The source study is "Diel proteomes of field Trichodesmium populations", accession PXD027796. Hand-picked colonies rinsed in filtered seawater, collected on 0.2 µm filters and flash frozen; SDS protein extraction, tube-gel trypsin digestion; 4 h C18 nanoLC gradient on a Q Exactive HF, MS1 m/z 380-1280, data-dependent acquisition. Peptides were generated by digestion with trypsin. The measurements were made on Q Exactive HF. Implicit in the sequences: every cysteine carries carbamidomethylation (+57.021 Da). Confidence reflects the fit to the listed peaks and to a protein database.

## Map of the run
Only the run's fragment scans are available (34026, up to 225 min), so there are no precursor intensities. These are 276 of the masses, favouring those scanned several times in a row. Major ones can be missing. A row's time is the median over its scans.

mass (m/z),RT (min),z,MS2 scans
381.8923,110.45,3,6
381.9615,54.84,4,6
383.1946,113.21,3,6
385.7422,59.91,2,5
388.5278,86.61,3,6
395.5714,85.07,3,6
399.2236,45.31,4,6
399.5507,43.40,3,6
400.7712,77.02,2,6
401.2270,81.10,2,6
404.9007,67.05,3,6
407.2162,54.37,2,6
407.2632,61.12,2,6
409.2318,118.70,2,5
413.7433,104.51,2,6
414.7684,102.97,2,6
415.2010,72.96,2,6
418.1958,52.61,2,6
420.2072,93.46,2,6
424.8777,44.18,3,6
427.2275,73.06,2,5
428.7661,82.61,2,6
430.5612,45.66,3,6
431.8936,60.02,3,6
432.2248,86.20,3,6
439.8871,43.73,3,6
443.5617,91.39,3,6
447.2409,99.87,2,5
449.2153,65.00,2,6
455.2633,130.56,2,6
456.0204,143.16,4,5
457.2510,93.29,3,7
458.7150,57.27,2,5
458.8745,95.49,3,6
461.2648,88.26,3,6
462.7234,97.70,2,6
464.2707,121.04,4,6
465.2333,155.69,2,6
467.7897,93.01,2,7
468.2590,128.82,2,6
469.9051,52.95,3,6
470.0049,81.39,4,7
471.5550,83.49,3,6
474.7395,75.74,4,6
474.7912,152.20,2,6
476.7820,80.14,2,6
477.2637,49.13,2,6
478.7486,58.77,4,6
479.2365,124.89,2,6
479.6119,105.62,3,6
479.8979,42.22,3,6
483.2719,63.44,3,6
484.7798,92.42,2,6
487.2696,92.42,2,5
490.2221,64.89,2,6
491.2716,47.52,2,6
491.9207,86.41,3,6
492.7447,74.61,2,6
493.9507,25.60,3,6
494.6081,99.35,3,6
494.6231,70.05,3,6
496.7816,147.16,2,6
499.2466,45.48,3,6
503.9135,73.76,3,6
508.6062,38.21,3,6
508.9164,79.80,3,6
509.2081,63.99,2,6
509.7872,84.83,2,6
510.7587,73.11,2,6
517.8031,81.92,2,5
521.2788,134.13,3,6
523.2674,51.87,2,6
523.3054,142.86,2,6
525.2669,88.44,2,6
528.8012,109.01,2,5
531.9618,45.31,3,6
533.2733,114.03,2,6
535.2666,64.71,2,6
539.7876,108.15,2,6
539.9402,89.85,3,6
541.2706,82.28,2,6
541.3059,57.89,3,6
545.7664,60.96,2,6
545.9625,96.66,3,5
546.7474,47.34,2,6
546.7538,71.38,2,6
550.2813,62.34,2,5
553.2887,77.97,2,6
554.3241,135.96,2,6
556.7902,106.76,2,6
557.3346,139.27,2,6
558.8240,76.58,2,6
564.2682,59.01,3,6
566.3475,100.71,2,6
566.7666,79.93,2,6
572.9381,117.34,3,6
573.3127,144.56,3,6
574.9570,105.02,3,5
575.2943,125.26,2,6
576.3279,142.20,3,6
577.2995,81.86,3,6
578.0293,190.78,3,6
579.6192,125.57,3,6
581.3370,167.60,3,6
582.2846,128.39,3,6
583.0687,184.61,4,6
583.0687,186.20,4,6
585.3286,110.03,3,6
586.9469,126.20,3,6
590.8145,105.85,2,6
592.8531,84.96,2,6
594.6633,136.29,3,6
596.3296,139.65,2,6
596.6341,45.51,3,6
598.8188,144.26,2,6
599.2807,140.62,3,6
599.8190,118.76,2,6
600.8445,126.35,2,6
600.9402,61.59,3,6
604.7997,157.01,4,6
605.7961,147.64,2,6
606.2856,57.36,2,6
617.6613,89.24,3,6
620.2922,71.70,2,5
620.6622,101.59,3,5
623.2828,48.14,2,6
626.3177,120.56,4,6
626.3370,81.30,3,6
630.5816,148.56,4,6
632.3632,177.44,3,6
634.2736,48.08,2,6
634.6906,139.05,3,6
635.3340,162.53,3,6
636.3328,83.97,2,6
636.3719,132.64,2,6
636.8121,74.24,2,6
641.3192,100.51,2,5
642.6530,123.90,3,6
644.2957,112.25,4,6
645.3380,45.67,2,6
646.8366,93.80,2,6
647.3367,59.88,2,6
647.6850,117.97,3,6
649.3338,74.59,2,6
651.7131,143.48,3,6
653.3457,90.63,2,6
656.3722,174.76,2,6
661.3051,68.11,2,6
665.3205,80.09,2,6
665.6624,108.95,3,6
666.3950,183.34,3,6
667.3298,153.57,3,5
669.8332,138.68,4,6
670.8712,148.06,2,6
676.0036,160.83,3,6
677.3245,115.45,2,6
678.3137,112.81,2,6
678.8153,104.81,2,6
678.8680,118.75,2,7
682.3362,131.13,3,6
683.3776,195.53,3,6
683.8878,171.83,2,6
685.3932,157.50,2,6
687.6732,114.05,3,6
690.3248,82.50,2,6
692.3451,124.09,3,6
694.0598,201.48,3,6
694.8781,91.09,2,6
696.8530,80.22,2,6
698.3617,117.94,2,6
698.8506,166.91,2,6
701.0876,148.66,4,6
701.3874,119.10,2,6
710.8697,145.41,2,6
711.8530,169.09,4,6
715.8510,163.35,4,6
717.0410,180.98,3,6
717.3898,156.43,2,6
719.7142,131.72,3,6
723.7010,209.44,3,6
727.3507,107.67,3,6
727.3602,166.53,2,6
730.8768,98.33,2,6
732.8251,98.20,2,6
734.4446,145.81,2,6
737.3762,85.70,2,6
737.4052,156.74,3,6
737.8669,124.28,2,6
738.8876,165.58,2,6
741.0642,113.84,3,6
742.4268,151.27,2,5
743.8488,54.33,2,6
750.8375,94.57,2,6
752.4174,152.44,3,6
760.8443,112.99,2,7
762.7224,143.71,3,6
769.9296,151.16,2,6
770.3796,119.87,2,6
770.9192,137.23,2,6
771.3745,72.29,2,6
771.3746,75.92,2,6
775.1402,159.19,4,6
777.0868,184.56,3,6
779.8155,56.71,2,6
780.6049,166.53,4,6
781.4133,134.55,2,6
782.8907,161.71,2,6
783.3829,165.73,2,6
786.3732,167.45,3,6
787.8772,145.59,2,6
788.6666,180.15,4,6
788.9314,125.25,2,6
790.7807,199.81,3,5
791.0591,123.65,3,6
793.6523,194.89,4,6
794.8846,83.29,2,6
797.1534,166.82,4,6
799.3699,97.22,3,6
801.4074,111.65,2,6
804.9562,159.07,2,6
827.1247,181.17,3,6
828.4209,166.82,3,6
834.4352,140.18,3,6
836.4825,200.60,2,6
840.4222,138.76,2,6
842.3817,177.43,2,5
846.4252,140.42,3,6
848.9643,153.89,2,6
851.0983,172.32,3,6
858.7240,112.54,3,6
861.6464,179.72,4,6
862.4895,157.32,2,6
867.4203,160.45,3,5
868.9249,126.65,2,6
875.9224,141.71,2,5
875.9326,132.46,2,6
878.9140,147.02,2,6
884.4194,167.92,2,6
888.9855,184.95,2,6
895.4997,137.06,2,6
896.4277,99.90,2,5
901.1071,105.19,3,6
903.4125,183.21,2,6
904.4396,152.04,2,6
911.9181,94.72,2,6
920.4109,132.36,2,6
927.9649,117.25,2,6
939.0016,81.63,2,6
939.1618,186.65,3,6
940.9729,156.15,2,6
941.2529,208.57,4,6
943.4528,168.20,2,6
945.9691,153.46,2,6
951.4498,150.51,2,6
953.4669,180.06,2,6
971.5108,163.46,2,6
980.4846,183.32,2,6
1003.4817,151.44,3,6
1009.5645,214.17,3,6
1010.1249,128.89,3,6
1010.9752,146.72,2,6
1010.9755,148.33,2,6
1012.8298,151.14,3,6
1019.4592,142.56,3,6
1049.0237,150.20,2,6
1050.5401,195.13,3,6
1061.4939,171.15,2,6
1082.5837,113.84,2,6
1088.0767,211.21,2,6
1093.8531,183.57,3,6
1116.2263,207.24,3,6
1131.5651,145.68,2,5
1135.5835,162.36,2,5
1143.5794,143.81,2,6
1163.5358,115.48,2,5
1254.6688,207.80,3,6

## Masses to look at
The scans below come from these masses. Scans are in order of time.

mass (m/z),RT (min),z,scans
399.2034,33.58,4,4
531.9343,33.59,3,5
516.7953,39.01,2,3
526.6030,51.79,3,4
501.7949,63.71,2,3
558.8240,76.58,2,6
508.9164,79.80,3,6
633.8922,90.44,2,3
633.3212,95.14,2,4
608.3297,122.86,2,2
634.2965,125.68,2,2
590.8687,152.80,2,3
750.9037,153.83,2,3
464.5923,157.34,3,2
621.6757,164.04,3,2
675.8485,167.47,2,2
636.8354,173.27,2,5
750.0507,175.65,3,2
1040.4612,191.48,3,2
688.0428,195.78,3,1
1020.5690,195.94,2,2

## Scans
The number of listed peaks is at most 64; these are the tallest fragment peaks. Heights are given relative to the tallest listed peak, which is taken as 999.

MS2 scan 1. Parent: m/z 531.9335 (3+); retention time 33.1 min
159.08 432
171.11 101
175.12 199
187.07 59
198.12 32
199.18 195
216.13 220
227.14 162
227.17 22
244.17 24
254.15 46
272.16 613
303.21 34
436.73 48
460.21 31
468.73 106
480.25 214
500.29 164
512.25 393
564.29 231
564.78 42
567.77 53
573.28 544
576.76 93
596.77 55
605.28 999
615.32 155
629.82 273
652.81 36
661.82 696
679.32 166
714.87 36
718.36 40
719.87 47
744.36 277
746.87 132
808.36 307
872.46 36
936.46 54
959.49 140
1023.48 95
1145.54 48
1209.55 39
Marked peaks: 175.12 y1 +R, 303.21 y2 +K, 564.29 y4 +NM[+15.9949], 679.32 y5 +D, 808.36 y6 +E, 936.46 y7 +K, 468.73 y7^2+, 1023.48 y8 +S, 512.25 y8^2+, 576.76 y9^2+ +E, 1209.55 y10 +G, 605.28 y10^2+, 661.82 y11^2+ +I, 718.36 y12^2+ +L, 746.87 y13^2+ +G, 159.08 b2 +TG, 272.16 b3 +L, 500.29 y4-CH4SO, 615.32 y5-CH4SO, 744.36 y6-CH4SO, 436.73 y7-CH4SO^2+, 460.21 y7-NH3^2+, 959.49 y8-CH4SO, 480.25 y8-CH4SO^2+, 567.77 y9-H2O^2+, 573.28 y10-CH4SO^2+, 596.77 y10-NH3^2+, 629.82 y11-CH4SO^2+, 652.81 y11-H2O^2+, 714.87 y13-CH4SO^2+, 254.15 b3-H2O, 244.17 a3, 171.11 GL internal, 187.07 GE internal, 198.12 SK-H2O internal, 199.18 LI-CO internal, 216.13 SK internal, 227.17 LI internal
Candidate: TGLIGESKEDNM[+15.9949]KR, probability 99%

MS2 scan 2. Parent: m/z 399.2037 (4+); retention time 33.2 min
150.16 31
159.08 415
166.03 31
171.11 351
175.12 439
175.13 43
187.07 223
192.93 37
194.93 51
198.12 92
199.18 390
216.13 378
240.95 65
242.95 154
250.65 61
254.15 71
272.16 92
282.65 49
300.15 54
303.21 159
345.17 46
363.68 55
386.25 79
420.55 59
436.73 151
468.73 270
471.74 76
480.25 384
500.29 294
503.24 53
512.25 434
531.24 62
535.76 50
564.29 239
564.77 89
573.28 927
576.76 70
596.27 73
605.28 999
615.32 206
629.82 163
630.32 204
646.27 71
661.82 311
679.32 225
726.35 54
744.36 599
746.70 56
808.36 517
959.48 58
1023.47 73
Same neutral mass as scan 1, in a different charge state and at about the same time. The peaks in common include scan 1's y5, y6, y7^2+, y8, y8^2+, y9^2+, y10^2+ and y11^2+.
Marked peaks: 175.12 y1 +R, 303.21 y2 +K, 564.29 y4 +NM[+15.9949], 282.65 y4^2+, 679.32 y5 +D, 808.36 y6 +E, 468.73 y7^2+ +K, 1023.47 y8 +S, 512.25 y8^2+, 576.76 y9^2+ +E, 605.28 y10^2+ +G, 661.82 y11^2+ +I, 159.08 b2 +TG, 272.16 b3 +L, 386.25 y3-CH4SO, 500.29 y4-CH4SO, 250.65 y4-CH4SO^2+, 615.32 y5-CH4SO, 744.36 y6-CH4SO, 436.73 y7-CH4SO^2+, 959.48 y8-CH4SO, 480.25 y8-CH4SO^2+, 503.24 y8-H2O^2+, 573.28 y10-CH4SO^2+, 596.27 y10-H2O^2+, 629.82 y11-CH4SO^2+, 254.15 b3-H2O, 171.11 GL internal, 187.07 GE internal, 198.12 SK-H2O internal, 216.13 SK internal, 300.15 IGE internal, 345.17 ESK internal, 630.32 y11-CH4SO^2+ isotope
Candidate: TGLIGESKEDNM[+15.9949]KR, probability 99%

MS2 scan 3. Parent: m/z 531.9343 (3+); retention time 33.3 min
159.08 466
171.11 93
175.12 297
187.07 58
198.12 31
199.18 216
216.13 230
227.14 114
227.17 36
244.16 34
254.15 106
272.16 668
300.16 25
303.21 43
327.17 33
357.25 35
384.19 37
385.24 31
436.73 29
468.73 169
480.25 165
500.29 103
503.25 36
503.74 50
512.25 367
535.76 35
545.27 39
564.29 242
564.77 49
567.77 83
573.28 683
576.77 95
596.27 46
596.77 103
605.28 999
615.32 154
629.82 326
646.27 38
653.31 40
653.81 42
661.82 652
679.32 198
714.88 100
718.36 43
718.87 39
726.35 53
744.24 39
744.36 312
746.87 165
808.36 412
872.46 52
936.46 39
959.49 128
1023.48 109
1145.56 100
Same precursor as scan 1 and at about the same time. Shared peaks include scan 1's y7^2+, y8, y8^2+, y9^2+, y10^2+, y11^2+, y12^2+ and y13^2+.
Marked peaks: 175.12 y1 +R, 303.21 y2 +K, 564.29 y4 +NM[+15.9949], 679.32 y5 +D, 808.36 y6 +E, 936.46 y7 +K, 468.73 y7^2+, 1023.48 y8 +S, 512.25 y8^2+, 576.77 y9^2+ +E, 605.28 y10^2+ +G, 661.82 y11^2+ +I, 718.36 y12^2+ +L, 746.87 y13^2+ +G, 159.08 b2 +TG, 272.16 b3 +L, 385.24 b4 +I, 500.29 y4-CH4SO, 615.32 y5-CH4SO, 744.36 y6-CH4SO, 872.46 y7-CH4SO, 436.73 y7-CH4SO^2+, 959.49 y8-CH4SO, 480.25 y8-CH4SO^2+, 503.25 y8-H2O^2+, 503.74 y8-NH3^2+, 567.77 y9-H2O^2+, 573.28 y10-CH4SO^2+, 596.27 y10-H2O^2+, 596.77 y10-NH3^2+, 629.82 y11-CH4SO^2+, 653.31 y11-NH3^2+, 254.15 b3-H2O, 244.16 a3, 357.25 a4, 171.11 GL internal, 187.07 GE internal, 198.12 SK-H2O internal, 199.18 LI-CO internal, 216.13 SK internal, 227.17 LI internal, 300.16 IGE internal, 653.81 y11-NH3^2+ isotope
Candidate: TGLIGESKEDNM[+15.9949]KR, probability 99%

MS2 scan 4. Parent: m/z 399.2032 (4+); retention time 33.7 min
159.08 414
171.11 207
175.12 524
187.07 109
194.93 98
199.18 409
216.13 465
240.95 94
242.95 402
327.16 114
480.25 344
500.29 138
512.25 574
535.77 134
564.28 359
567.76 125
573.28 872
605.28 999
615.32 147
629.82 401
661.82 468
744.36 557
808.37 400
Same precursor as scan 2. Recurring here: that scan's b2, y1, y4, y6, y8^2+, y10^2+ and y11^2+.
Marked peaks: 175.12 y1 +R, 564.28 y4 +NM[+15.9949]K, 808.37 y6 +ED, 512.25 y8^2+ +SK, 605.28 y10^2+ +GE, 661.82 y11^2+ +I, 159.08 b2 +TG, 500.29 y4-CH4SO, 615.32 y5-CH4SO, 744.36 y6-CH4SO, 480.25 y8-CH4SO^2+, 567.76 y9-H2O^2+, 573.28 y10-CH4SO^2+, 629.82 y11-CH4SO^2+, 171.11 GL internal, 187.07 GE internal, 216.13 SK internal
Candidate: TGLIGESKEDNM[+15.9949]KR, probability 99%

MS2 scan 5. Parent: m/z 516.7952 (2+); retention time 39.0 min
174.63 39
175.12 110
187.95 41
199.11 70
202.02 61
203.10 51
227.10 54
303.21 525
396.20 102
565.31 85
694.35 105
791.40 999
Marked peaks: 175.12 y1 +R, 303.21 y2 +K, 565.31 y4 +FD, 694.35 y5 +E, 791.40 y6 +P, 396.20 y6^2+, 199.11 PE-CO internal, 227.10 PE internal
Candidate: LKPEFDKR, probability 99%

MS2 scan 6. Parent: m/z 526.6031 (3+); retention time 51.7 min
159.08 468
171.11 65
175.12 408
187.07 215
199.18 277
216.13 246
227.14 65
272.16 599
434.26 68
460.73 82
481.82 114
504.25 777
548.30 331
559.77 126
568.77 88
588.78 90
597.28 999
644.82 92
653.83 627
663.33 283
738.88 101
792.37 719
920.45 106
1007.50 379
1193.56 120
Against scan 1, this peptide measures about 15.99 Da lighter. Recurring here: scan 1's b2, b3 and y1. Shifted by that mass, divided by the ion's charge: scan 1's y4 to 548.30, y5 to 663.33, y6 to 792.37, y7 to 920.45, y7^2+ to 460.73.
Marked peaks: 175.12 y1 +R, 434.26 y3 +MK, 548.30 y4 +N, 663.33 y5 +D, 792.37 y6 +E, 920.45 y7 +K, 460.73 y7^2+, 1007.50 y8 +S, 504.25 y8^2+, 568.77 y9^2+ +E, 1193.56 y10 +G, 597.28 y10^2+, 653.83 y11^2+ +I, 738.88 y13^2+ +GL, 159.08 b2 +TG, 272.16 b3 +L, 559.77 y9-H2O^2+, 588.78 y10-NH3^2+, 644.82 y11-H2O^2+, 171.11 GL internal, 187.07 GE internal, 216.13 SK internal
Candidate: TGLIGESKEDNMKR, probability 99%

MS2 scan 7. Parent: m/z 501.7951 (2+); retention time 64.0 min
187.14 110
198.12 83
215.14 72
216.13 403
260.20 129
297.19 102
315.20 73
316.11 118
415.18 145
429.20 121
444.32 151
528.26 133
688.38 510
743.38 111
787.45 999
Marked peaks: 260.20 y2 +IK, 444.32 y4 +AL, 688.38 y6 +ED, 787.45 y7 +V, 216.13 b2 +SK, 315.20 b3 +V, 743.38 b7, 198.12 b2-H2O, 297.19 b3-H2O, 316.11 EDA internal, 415.18 VEDA internal, 429.20 EDAL internal
Candidate: SKVEDALIK, probability 99%

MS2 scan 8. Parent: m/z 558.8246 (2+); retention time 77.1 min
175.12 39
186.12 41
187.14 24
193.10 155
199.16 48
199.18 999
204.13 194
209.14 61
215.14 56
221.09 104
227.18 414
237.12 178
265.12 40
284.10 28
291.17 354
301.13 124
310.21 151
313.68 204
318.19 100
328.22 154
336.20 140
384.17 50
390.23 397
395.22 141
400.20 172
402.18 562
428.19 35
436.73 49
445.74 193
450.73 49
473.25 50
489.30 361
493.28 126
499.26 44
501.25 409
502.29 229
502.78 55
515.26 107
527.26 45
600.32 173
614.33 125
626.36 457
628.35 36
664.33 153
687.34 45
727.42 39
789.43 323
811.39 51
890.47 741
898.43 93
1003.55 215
Marked peaks: 204.13 y2 +GK, 291.17 y3 +S, 390.23 y4 +V, 489.30 y5 +V, 626.36 y6 +H, 313.68 y6^2+, 789.43 y7 +Y, 395.22 y7^2+, 890.47 y8 +T, 445.74 y8^2+, 1003.55 y9 +L, 502.29 y9^2+, 227.18 b2 +IL, 328.22 b3 +T, 628.35 b5 +YH, 727.42 b6 +V, 186.12 y2-H2O, 436.73 y8-H2O^2+, 493.28 y9-H2O^2+, 310.21 b3-H2O, 199.18 a2, 187.14 LT-CO internal, 215.14 LT internal, 237.12 TY-CO internal, 265.12 TY internal, 301.13 YH internal, 336.20 HVV internal, 384.17 TYH-H2O internal, 400.20 YHV internal, 402.18 TYH internal, 501.25 TYHV internal, 515.26 LTYH internal
Candidate: ILTYHVVSGK, probability 99%

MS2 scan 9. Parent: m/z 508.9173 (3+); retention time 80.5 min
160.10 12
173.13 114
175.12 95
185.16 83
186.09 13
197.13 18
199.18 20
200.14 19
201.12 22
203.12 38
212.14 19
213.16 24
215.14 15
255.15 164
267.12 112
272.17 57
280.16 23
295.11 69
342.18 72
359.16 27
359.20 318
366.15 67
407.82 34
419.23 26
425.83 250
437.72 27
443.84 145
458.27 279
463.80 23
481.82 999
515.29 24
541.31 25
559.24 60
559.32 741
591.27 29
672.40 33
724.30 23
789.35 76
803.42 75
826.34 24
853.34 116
Marked peaks: 175.12 y1 +R, 272.17 y2 +P, 359.20 y3 +S, 458.27 y4 +V, 559.32 y5 +T, 280.16 y5^2+, 672.40 y6 +I, 295.11 b2 +M[+15.9949]F, 366.15 b3 +A, 724.30 b6 +KDN[+0.9840], 853.34 b7 +E, 255.15 y2-NH3, 342.18 y3-NH3, 541.31 y5-H2O, 789.35 b7-CH4SO, 267.12 a2, 173.13 TV-CO internal, 197.13 IT-H2O internal, 200.14 AK internal, 201.12 TV internal, 215.14 IT internal
Candidate: M[+15.9949]FAKDN[+0.9840]EITVSPR, probability 90%

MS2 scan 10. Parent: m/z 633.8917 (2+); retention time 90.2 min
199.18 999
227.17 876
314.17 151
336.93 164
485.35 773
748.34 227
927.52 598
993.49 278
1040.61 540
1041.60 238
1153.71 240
Marked peaks: 485.35 y4, 927.52 y9, 1040.61 y10 +L, 1153.71 y11 +L, 227.17 b2 +IL, 199.18 a2
Candidate: ILLGNEAAPLKK, probability 90%

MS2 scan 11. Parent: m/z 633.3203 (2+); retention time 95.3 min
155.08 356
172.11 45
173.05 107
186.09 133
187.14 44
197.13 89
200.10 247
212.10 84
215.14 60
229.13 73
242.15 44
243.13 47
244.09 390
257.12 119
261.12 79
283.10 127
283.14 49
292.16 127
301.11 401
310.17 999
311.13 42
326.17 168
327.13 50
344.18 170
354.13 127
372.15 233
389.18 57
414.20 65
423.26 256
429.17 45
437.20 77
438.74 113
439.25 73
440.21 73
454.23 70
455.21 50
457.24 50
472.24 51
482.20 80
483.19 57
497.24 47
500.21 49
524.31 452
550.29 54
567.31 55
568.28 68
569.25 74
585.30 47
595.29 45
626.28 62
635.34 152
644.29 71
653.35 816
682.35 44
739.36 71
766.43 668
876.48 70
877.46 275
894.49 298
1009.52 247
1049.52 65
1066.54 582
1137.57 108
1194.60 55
Marked peaks: 310.17 y2 +YK, 423.26 y3 +I, 524.31 y4 +T, 653.35 y5 +E, 766.43 y6 +I, 894.49 y7 +Q, 1009.52 y8 +D, 1066.54 y9 +G, 1137.57 y10 +A, 1194.60 y11 +G, 200.10 b3 +AGA, 257.12 b4 +G, 372.15 b5 +D, 500.21 b6 +Q, 292.16 y2-H2O, 635.34 y5-H2O, 876.48 y7-H2O, 877.46 y7-NH3, 438.74 y7-H2O^2+, 482.20 b6-H2O, 595.29 b7-H2O, 172.11 a3, 229.13 a4, 173.05 GD internal, 186.09 GAG internal, 187.14 TI-CO internal, 197.13 TI-H2O internal, 215.14 TI internal, 242.15 QI internal, 243.13 IE internal, 244.09 DQ internal, 301.11 GDQ internal, 414.20 GDQI internal, 472.24 QIET internal
Candidate: AGAGDQIETIYK, probability 99%

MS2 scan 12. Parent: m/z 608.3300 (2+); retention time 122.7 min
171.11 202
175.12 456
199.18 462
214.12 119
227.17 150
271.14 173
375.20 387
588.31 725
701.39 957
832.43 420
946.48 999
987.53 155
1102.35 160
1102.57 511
Marked peaks: 175.12 y1 +R, 375.20 y3 +AE, 588.31 y5 +NV, 701.39 y6 +I, 832.43 y7 +M, 946.48 y8 +N, 1102.57 y10 +GV, 171.11 b2 +IG, 214.12 VN internal, 271.14 GVN internal
Candidate: IGVNMINVAER, probability 99%

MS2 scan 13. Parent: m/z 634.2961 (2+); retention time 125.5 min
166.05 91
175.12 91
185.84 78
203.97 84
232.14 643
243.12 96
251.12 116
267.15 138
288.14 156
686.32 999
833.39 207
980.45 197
Marked peaks: 175.12 y1 +R, 232.14 y2 +G, 686.32 y6, 833.39 y7 +F, 980.45 y8 +F, 288.14 b3 +VGM
Candidate: VGMFFPNQN[+0.9840]GR, probability 98%

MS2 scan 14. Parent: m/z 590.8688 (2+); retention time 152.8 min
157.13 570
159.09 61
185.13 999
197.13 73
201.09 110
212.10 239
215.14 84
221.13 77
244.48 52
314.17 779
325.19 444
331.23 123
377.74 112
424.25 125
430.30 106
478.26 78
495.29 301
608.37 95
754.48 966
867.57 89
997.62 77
Marked peaks: 331.23 y3 +AIK, 430.30 y4 +V, 754.48 y7 +PNI, 377.74 y7^2+, 867.57 y8 +I, 185.13 b2 +LA, 314.17 b3 +E, 157.13 a2, 201.09 AE internal, 212.10 PN internal, 325.19 IPN internal, 424.25 PNIV internal, 495.29 PNIVA internal, 608.37 PNIVAI internal
Candidate: LAEIPNIVAIK, probability 99%

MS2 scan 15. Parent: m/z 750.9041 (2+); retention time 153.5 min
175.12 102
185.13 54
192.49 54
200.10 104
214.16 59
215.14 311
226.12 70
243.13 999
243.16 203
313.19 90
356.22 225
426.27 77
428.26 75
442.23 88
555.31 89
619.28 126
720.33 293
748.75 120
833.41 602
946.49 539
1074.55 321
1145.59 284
Marked peaks: 175.12 y1 +R, 619.28 y5, 720.33 y6 +T, 833.41 y7 +L, 946.49 y8 +I, 1074.55 y9 +Q, 1145.59 y10 +A, 243.13 b2 +LE, 356.22 b3 +I, 555.31 b5 +AQ, 215.14 a2, 185.13 IA internal, 200.10 AQ internal, 313.19 IAQ internal, 442.23 EIAQ internal
Candidate: LEIAQILTNNSER, probability 99%

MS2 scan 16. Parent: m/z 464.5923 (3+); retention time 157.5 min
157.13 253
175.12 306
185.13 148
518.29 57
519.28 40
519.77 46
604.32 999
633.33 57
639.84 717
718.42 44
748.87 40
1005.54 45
Marked peaks: nothing assigned
Candidate: no reliable match

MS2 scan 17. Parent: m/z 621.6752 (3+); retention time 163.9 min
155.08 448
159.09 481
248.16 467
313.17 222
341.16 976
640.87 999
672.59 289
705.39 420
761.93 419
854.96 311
Marked peaks: 640.87 y12^2+, 705.39 y13^2+ +E, 761.93 y14^2+ +L, 854.96 y15^2+ +W, 155.08 b2 +GP, 341.16 b3 +W, 313.17 a3, 159.09 W immonium
Candidate: GPWLEPLRGPNGLD[+14.0157]LSK, probability 15%; alternatively GPWLEPLR[+14.0157]GPNGLDLSK, probability 10%; alternatively GPWLEPLRGPNGLDLSK[+14.0157], probability 5%
The fragments leave the site open.

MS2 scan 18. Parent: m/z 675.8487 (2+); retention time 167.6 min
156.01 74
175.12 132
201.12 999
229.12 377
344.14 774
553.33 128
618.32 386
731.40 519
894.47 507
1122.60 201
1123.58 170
Marked peaks: 175.12 y1 +R, 618.32 y5, 731.40 y6 +L, 894.47 y7 +Y, 1122.60 y9 +DL, 229.12 b2 +DI, 344.14 b3 +D, 201.12 a2
Candidate: DIDLYLSNLER, probability 99%

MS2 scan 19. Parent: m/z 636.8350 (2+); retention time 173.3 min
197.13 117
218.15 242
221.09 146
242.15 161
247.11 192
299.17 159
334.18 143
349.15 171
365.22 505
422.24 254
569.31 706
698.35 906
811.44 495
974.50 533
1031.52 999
Marked peaks: nothing assigned
Candidate: unknown

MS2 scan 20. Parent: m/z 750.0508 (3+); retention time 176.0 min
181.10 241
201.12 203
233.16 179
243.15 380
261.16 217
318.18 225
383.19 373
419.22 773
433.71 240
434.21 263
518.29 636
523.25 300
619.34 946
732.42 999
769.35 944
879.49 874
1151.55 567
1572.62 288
Marked peaks: 261.16 y2 +NK, 318.18 y3 +G, 419.22 y4 +T, 518.29 y5 +V, 619.34 y6 +T, 732.42 y7 +I, 879.49 y8 +F, 201.12 TV internal, 383.19 PLGD internal
Candidate: VMPM[+15.9949]EQAAPLGDIFITVTGNK, probability 55%; alternatively VM[+15.9949]PMEQAAPLGDIFITVTGNK, probability 30%
The fragments leave the site open.

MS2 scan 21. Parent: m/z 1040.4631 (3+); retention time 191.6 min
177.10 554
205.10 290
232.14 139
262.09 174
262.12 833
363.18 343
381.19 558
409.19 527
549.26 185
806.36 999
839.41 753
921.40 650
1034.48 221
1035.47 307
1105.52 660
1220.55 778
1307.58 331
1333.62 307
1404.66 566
Marked peaks: 232.14 y2 +GR, 363.18 y3 +M, 549.26 y4 +W, 806.36 y7 +GAE, 921.40 y8 +D, 1034.48 y9 +L, 1105.52 y10 +A, 205.10 b2 +GF, 262.12 b3 +G, 409.19 b4 +F, 177.10 a2, 381.19 a4, 1035.47 y9 isotope
Candidate: GFGFVEMSSEN[+0.9840]EEQKAIEALDGAEWMGR with an M+1 precursor, probability 70%; alternatively GFGFVEMSSENEEQ[+0.9840]KAIEALDGAEWMGR with an M+1 precursor, probability 20%

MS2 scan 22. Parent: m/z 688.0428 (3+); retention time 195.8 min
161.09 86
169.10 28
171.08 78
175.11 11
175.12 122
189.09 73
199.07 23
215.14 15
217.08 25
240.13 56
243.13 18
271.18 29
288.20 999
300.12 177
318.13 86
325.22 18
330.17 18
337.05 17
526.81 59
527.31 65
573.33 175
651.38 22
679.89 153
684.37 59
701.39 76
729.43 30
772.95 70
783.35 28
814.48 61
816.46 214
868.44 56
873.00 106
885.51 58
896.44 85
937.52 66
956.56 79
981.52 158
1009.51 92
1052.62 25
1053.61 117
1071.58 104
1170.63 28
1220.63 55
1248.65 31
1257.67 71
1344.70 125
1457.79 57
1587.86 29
Marked peaks: nothing assigned
Candidate: not identified

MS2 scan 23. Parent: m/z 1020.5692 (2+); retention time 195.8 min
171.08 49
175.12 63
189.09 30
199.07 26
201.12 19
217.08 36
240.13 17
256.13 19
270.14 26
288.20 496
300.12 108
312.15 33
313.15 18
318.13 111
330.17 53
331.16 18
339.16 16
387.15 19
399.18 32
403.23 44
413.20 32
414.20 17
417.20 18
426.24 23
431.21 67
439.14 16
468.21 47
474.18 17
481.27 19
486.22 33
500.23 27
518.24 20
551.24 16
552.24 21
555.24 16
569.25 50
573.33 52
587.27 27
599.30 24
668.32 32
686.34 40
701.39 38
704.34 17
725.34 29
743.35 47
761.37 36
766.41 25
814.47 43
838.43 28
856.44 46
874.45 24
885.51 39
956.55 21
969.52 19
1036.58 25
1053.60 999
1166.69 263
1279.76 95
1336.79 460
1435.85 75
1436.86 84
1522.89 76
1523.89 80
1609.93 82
Marked peaks: 175.12 y1 +R, 288.20 y2 +I, 403.23 y3 +D, 573.33 y5 +GI, 701.39 y6 +Q, 814.47 y7 +L, 885.51 y8 +A, 956.55 y9 +A, 1053.60 y10 +P, 1166.69 y11 +L, 1279.76 y12 +L, 1336.79 y13 +G, 1435.85 y14 +V, 1522.89 y15 +S, 1609.93 y16 +S, 189.09 b2 +TS, 318.13 b3 +E, 431.21 b4 +L, 518.24 b5 +S, 704.34 b7 +SV, 761.37 b8 +G, 874.45 b9 +L, 1036.58 y10-NH3, 171.08 b2-H2O, 300.12 b3-H2O, 413.20 b4-H2O, 500.23 b5-H2O, 587.27 b6-H2O, 686.34 b7-H2O, 743.35 b8-H2O, 856.44 b9-H2O, 969.52 b10-H2O, 199.07 SE-H2O internal, 201.12 LS internal, 217.08 SE internal, 240.13 PAA internal, 312.15 SEL-H2O internal, 330.17 SEL internal, 414.20 QGID internal, 417.20 SELS internal, 481.27 PAALQ internal, 1436.86 y14 isotope, 1523.89 y15 isotope
Candidate: TSELSSVGLLPAALQGIDIR, probability 99%

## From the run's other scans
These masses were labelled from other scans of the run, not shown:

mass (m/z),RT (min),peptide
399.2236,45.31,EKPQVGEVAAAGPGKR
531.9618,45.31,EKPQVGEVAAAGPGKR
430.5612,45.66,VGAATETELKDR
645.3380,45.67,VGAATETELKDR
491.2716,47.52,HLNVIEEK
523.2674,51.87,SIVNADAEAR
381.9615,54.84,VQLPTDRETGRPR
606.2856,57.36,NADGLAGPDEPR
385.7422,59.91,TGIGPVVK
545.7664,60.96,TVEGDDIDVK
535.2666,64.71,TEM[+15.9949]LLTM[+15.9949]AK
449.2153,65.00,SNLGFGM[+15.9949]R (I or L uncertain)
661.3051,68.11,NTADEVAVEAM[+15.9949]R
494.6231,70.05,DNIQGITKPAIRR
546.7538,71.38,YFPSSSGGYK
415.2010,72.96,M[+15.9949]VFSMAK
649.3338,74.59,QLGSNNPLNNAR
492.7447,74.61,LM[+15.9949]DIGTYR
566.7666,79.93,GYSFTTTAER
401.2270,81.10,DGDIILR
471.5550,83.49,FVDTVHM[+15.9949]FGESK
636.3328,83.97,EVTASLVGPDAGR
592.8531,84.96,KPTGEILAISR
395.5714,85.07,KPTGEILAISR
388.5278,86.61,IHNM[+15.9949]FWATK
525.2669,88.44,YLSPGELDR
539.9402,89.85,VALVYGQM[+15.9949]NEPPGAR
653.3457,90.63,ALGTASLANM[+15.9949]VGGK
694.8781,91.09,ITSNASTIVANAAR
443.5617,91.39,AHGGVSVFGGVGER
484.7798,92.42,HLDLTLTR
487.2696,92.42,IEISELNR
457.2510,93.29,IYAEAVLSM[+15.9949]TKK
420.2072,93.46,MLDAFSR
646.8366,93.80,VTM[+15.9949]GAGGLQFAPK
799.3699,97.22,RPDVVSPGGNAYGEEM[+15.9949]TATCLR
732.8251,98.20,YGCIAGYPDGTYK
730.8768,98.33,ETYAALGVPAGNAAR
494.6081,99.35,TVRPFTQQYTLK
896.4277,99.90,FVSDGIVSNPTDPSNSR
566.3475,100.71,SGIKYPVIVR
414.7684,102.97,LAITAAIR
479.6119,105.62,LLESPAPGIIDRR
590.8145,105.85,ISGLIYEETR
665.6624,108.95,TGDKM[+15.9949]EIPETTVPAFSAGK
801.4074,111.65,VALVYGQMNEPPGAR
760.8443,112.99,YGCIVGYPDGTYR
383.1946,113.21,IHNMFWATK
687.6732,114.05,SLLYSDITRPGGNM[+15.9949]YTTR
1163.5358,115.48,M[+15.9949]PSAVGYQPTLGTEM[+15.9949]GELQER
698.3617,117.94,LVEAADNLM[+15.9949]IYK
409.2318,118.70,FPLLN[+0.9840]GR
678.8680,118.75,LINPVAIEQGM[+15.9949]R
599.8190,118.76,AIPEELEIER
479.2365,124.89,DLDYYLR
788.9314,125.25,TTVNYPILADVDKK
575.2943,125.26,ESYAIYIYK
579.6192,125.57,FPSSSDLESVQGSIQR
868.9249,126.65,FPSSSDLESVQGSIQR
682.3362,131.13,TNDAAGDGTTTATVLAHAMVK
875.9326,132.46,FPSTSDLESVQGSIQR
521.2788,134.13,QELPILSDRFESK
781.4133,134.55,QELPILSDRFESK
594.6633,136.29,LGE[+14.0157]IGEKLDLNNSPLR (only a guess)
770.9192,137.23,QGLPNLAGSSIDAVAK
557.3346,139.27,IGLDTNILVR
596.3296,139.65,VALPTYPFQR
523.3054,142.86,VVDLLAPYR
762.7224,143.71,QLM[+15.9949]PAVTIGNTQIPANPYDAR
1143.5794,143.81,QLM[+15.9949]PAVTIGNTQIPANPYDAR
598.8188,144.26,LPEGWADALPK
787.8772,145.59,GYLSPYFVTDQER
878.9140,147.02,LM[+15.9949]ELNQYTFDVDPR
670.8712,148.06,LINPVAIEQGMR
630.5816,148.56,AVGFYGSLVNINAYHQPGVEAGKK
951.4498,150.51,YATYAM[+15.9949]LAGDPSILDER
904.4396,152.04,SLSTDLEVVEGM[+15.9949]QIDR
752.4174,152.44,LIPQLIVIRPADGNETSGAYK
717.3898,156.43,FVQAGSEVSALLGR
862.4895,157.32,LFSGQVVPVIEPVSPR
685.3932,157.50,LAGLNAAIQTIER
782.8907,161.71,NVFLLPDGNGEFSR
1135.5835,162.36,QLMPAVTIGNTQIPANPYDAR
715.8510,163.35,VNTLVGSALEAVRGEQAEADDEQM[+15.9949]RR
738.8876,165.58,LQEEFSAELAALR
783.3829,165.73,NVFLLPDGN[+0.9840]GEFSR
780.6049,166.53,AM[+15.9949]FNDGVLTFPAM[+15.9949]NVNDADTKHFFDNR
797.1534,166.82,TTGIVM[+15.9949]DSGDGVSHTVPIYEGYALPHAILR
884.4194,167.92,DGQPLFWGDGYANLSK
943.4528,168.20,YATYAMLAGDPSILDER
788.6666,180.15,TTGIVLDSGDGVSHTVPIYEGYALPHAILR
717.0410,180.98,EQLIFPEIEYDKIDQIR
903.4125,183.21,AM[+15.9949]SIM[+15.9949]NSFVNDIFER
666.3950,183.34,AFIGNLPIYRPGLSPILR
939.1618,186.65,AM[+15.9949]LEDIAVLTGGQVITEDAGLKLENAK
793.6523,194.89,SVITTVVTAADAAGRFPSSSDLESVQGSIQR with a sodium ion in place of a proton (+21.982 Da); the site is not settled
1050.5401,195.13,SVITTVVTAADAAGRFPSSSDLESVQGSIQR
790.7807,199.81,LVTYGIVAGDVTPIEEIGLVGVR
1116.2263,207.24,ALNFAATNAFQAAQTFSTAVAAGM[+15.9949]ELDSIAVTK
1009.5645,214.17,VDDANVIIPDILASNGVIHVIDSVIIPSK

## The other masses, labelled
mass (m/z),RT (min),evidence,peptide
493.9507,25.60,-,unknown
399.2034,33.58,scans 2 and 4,TGLIGESKEDNM[+15.9949]KR
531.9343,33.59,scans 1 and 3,TGLIGESKEDNM[+15.9949]KR
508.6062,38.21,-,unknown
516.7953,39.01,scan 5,LKPEFDKR
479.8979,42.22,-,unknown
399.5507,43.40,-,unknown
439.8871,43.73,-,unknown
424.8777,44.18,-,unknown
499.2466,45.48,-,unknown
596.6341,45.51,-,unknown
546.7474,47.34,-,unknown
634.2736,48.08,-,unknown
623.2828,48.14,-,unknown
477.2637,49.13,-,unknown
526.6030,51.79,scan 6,TGLIGESKEDNMKR
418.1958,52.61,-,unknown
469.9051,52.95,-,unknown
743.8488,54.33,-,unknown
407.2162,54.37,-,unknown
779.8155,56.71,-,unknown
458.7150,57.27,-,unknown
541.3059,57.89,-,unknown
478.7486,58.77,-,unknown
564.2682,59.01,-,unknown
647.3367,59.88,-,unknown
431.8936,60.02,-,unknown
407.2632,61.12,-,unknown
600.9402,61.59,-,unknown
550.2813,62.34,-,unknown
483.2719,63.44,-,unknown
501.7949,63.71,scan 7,SKVEDALIK
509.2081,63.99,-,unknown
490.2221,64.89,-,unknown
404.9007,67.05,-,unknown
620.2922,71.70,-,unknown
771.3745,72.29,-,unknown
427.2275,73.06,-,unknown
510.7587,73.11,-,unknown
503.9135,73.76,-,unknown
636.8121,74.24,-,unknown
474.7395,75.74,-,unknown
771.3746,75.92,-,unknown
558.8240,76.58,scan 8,ILTYHVVSGK
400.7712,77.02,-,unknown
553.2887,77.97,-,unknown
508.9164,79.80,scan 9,M[+15.9949]FAKDN[+0.9840]EITVSPR
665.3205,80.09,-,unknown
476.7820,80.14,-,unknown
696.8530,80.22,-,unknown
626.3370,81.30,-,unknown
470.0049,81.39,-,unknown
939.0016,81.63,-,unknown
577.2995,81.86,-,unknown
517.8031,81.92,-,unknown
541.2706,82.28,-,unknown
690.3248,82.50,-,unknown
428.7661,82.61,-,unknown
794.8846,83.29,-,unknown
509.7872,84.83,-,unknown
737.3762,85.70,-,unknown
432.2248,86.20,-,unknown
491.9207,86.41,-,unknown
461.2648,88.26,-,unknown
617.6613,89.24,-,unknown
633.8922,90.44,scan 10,ILLGNEAAPLKK
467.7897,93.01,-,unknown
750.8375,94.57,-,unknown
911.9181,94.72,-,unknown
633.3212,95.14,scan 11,AGAGDQIETIYK
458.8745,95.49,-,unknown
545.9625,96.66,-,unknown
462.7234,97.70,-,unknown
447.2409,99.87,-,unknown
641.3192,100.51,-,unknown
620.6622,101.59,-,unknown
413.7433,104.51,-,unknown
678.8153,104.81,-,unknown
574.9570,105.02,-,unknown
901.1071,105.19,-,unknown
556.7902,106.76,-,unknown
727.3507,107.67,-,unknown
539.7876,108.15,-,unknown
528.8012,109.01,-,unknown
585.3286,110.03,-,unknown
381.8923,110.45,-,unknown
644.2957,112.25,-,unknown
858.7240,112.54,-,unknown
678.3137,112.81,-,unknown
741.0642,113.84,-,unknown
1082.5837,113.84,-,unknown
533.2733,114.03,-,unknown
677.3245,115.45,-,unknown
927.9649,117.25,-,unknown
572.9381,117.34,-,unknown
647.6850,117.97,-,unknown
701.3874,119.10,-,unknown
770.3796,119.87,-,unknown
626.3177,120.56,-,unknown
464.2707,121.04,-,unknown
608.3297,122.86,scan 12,IGVNMINVAER
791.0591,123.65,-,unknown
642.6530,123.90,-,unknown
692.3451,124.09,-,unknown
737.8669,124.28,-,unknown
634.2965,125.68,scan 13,VGMFFPNQN[+0.9840]GR
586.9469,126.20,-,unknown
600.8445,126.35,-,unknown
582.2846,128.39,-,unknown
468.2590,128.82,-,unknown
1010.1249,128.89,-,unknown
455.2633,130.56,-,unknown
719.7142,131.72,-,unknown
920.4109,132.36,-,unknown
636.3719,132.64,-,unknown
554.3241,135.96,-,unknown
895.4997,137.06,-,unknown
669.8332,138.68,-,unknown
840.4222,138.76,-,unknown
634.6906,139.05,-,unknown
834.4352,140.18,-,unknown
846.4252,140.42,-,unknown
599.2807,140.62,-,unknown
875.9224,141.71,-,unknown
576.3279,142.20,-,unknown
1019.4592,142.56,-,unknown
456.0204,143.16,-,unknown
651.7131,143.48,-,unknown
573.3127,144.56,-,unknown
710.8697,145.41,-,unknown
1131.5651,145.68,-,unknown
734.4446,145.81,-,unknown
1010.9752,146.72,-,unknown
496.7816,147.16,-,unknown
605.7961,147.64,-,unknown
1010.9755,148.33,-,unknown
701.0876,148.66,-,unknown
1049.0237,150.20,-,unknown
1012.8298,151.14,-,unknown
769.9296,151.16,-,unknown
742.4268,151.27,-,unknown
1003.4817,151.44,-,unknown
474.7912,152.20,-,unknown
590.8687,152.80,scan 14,LAEIPNIVAIK
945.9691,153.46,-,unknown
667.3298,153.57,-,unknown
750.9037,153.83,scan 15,LEIAQILTNNSER
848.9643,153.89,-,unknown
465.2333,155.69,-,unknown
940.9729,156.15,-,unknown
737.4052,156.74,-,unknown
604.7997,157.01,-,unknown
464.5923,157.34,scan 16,unknown
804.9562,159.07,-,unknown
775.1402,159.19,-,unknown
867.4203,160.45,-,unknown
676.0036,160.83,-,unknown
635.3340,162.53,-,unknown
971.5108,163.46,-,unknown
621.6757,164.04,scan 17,GPWLEPLRGPNGLD[+14.0157]LSK (only a guess)
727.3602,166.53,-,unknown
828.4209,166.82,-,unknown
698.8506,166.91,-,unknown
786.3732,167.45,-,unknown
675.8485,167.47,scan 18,DIDLYLSNLER
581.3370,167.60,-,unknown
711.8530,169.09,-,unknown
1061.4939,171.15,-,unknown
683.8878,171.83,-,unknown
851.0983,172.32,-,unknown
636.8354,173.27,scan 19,unknown
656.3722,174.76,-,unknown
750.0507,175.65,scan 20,VMPM[+15.9949]EQAAPLGDIFITVTGNK (site uncertain)
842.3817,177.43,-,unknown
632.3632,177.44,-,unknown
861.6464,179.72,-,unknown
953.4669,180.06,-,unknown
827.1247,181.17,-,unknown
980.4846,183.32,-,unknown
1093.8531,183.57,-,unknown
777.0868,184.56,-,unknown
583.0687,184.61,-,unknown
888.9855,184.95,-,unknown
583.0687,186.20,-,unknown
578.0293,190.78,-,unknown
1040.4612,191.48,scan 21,GFGFVEMSSEN[+0.9840]EEQKAIEALDGAEWMGR with an M+1 precursor (uncertain)
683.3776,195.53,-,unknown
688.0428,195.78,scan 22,unknown
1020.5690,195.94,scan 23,TSELSSVGLLPAALQGIDIR
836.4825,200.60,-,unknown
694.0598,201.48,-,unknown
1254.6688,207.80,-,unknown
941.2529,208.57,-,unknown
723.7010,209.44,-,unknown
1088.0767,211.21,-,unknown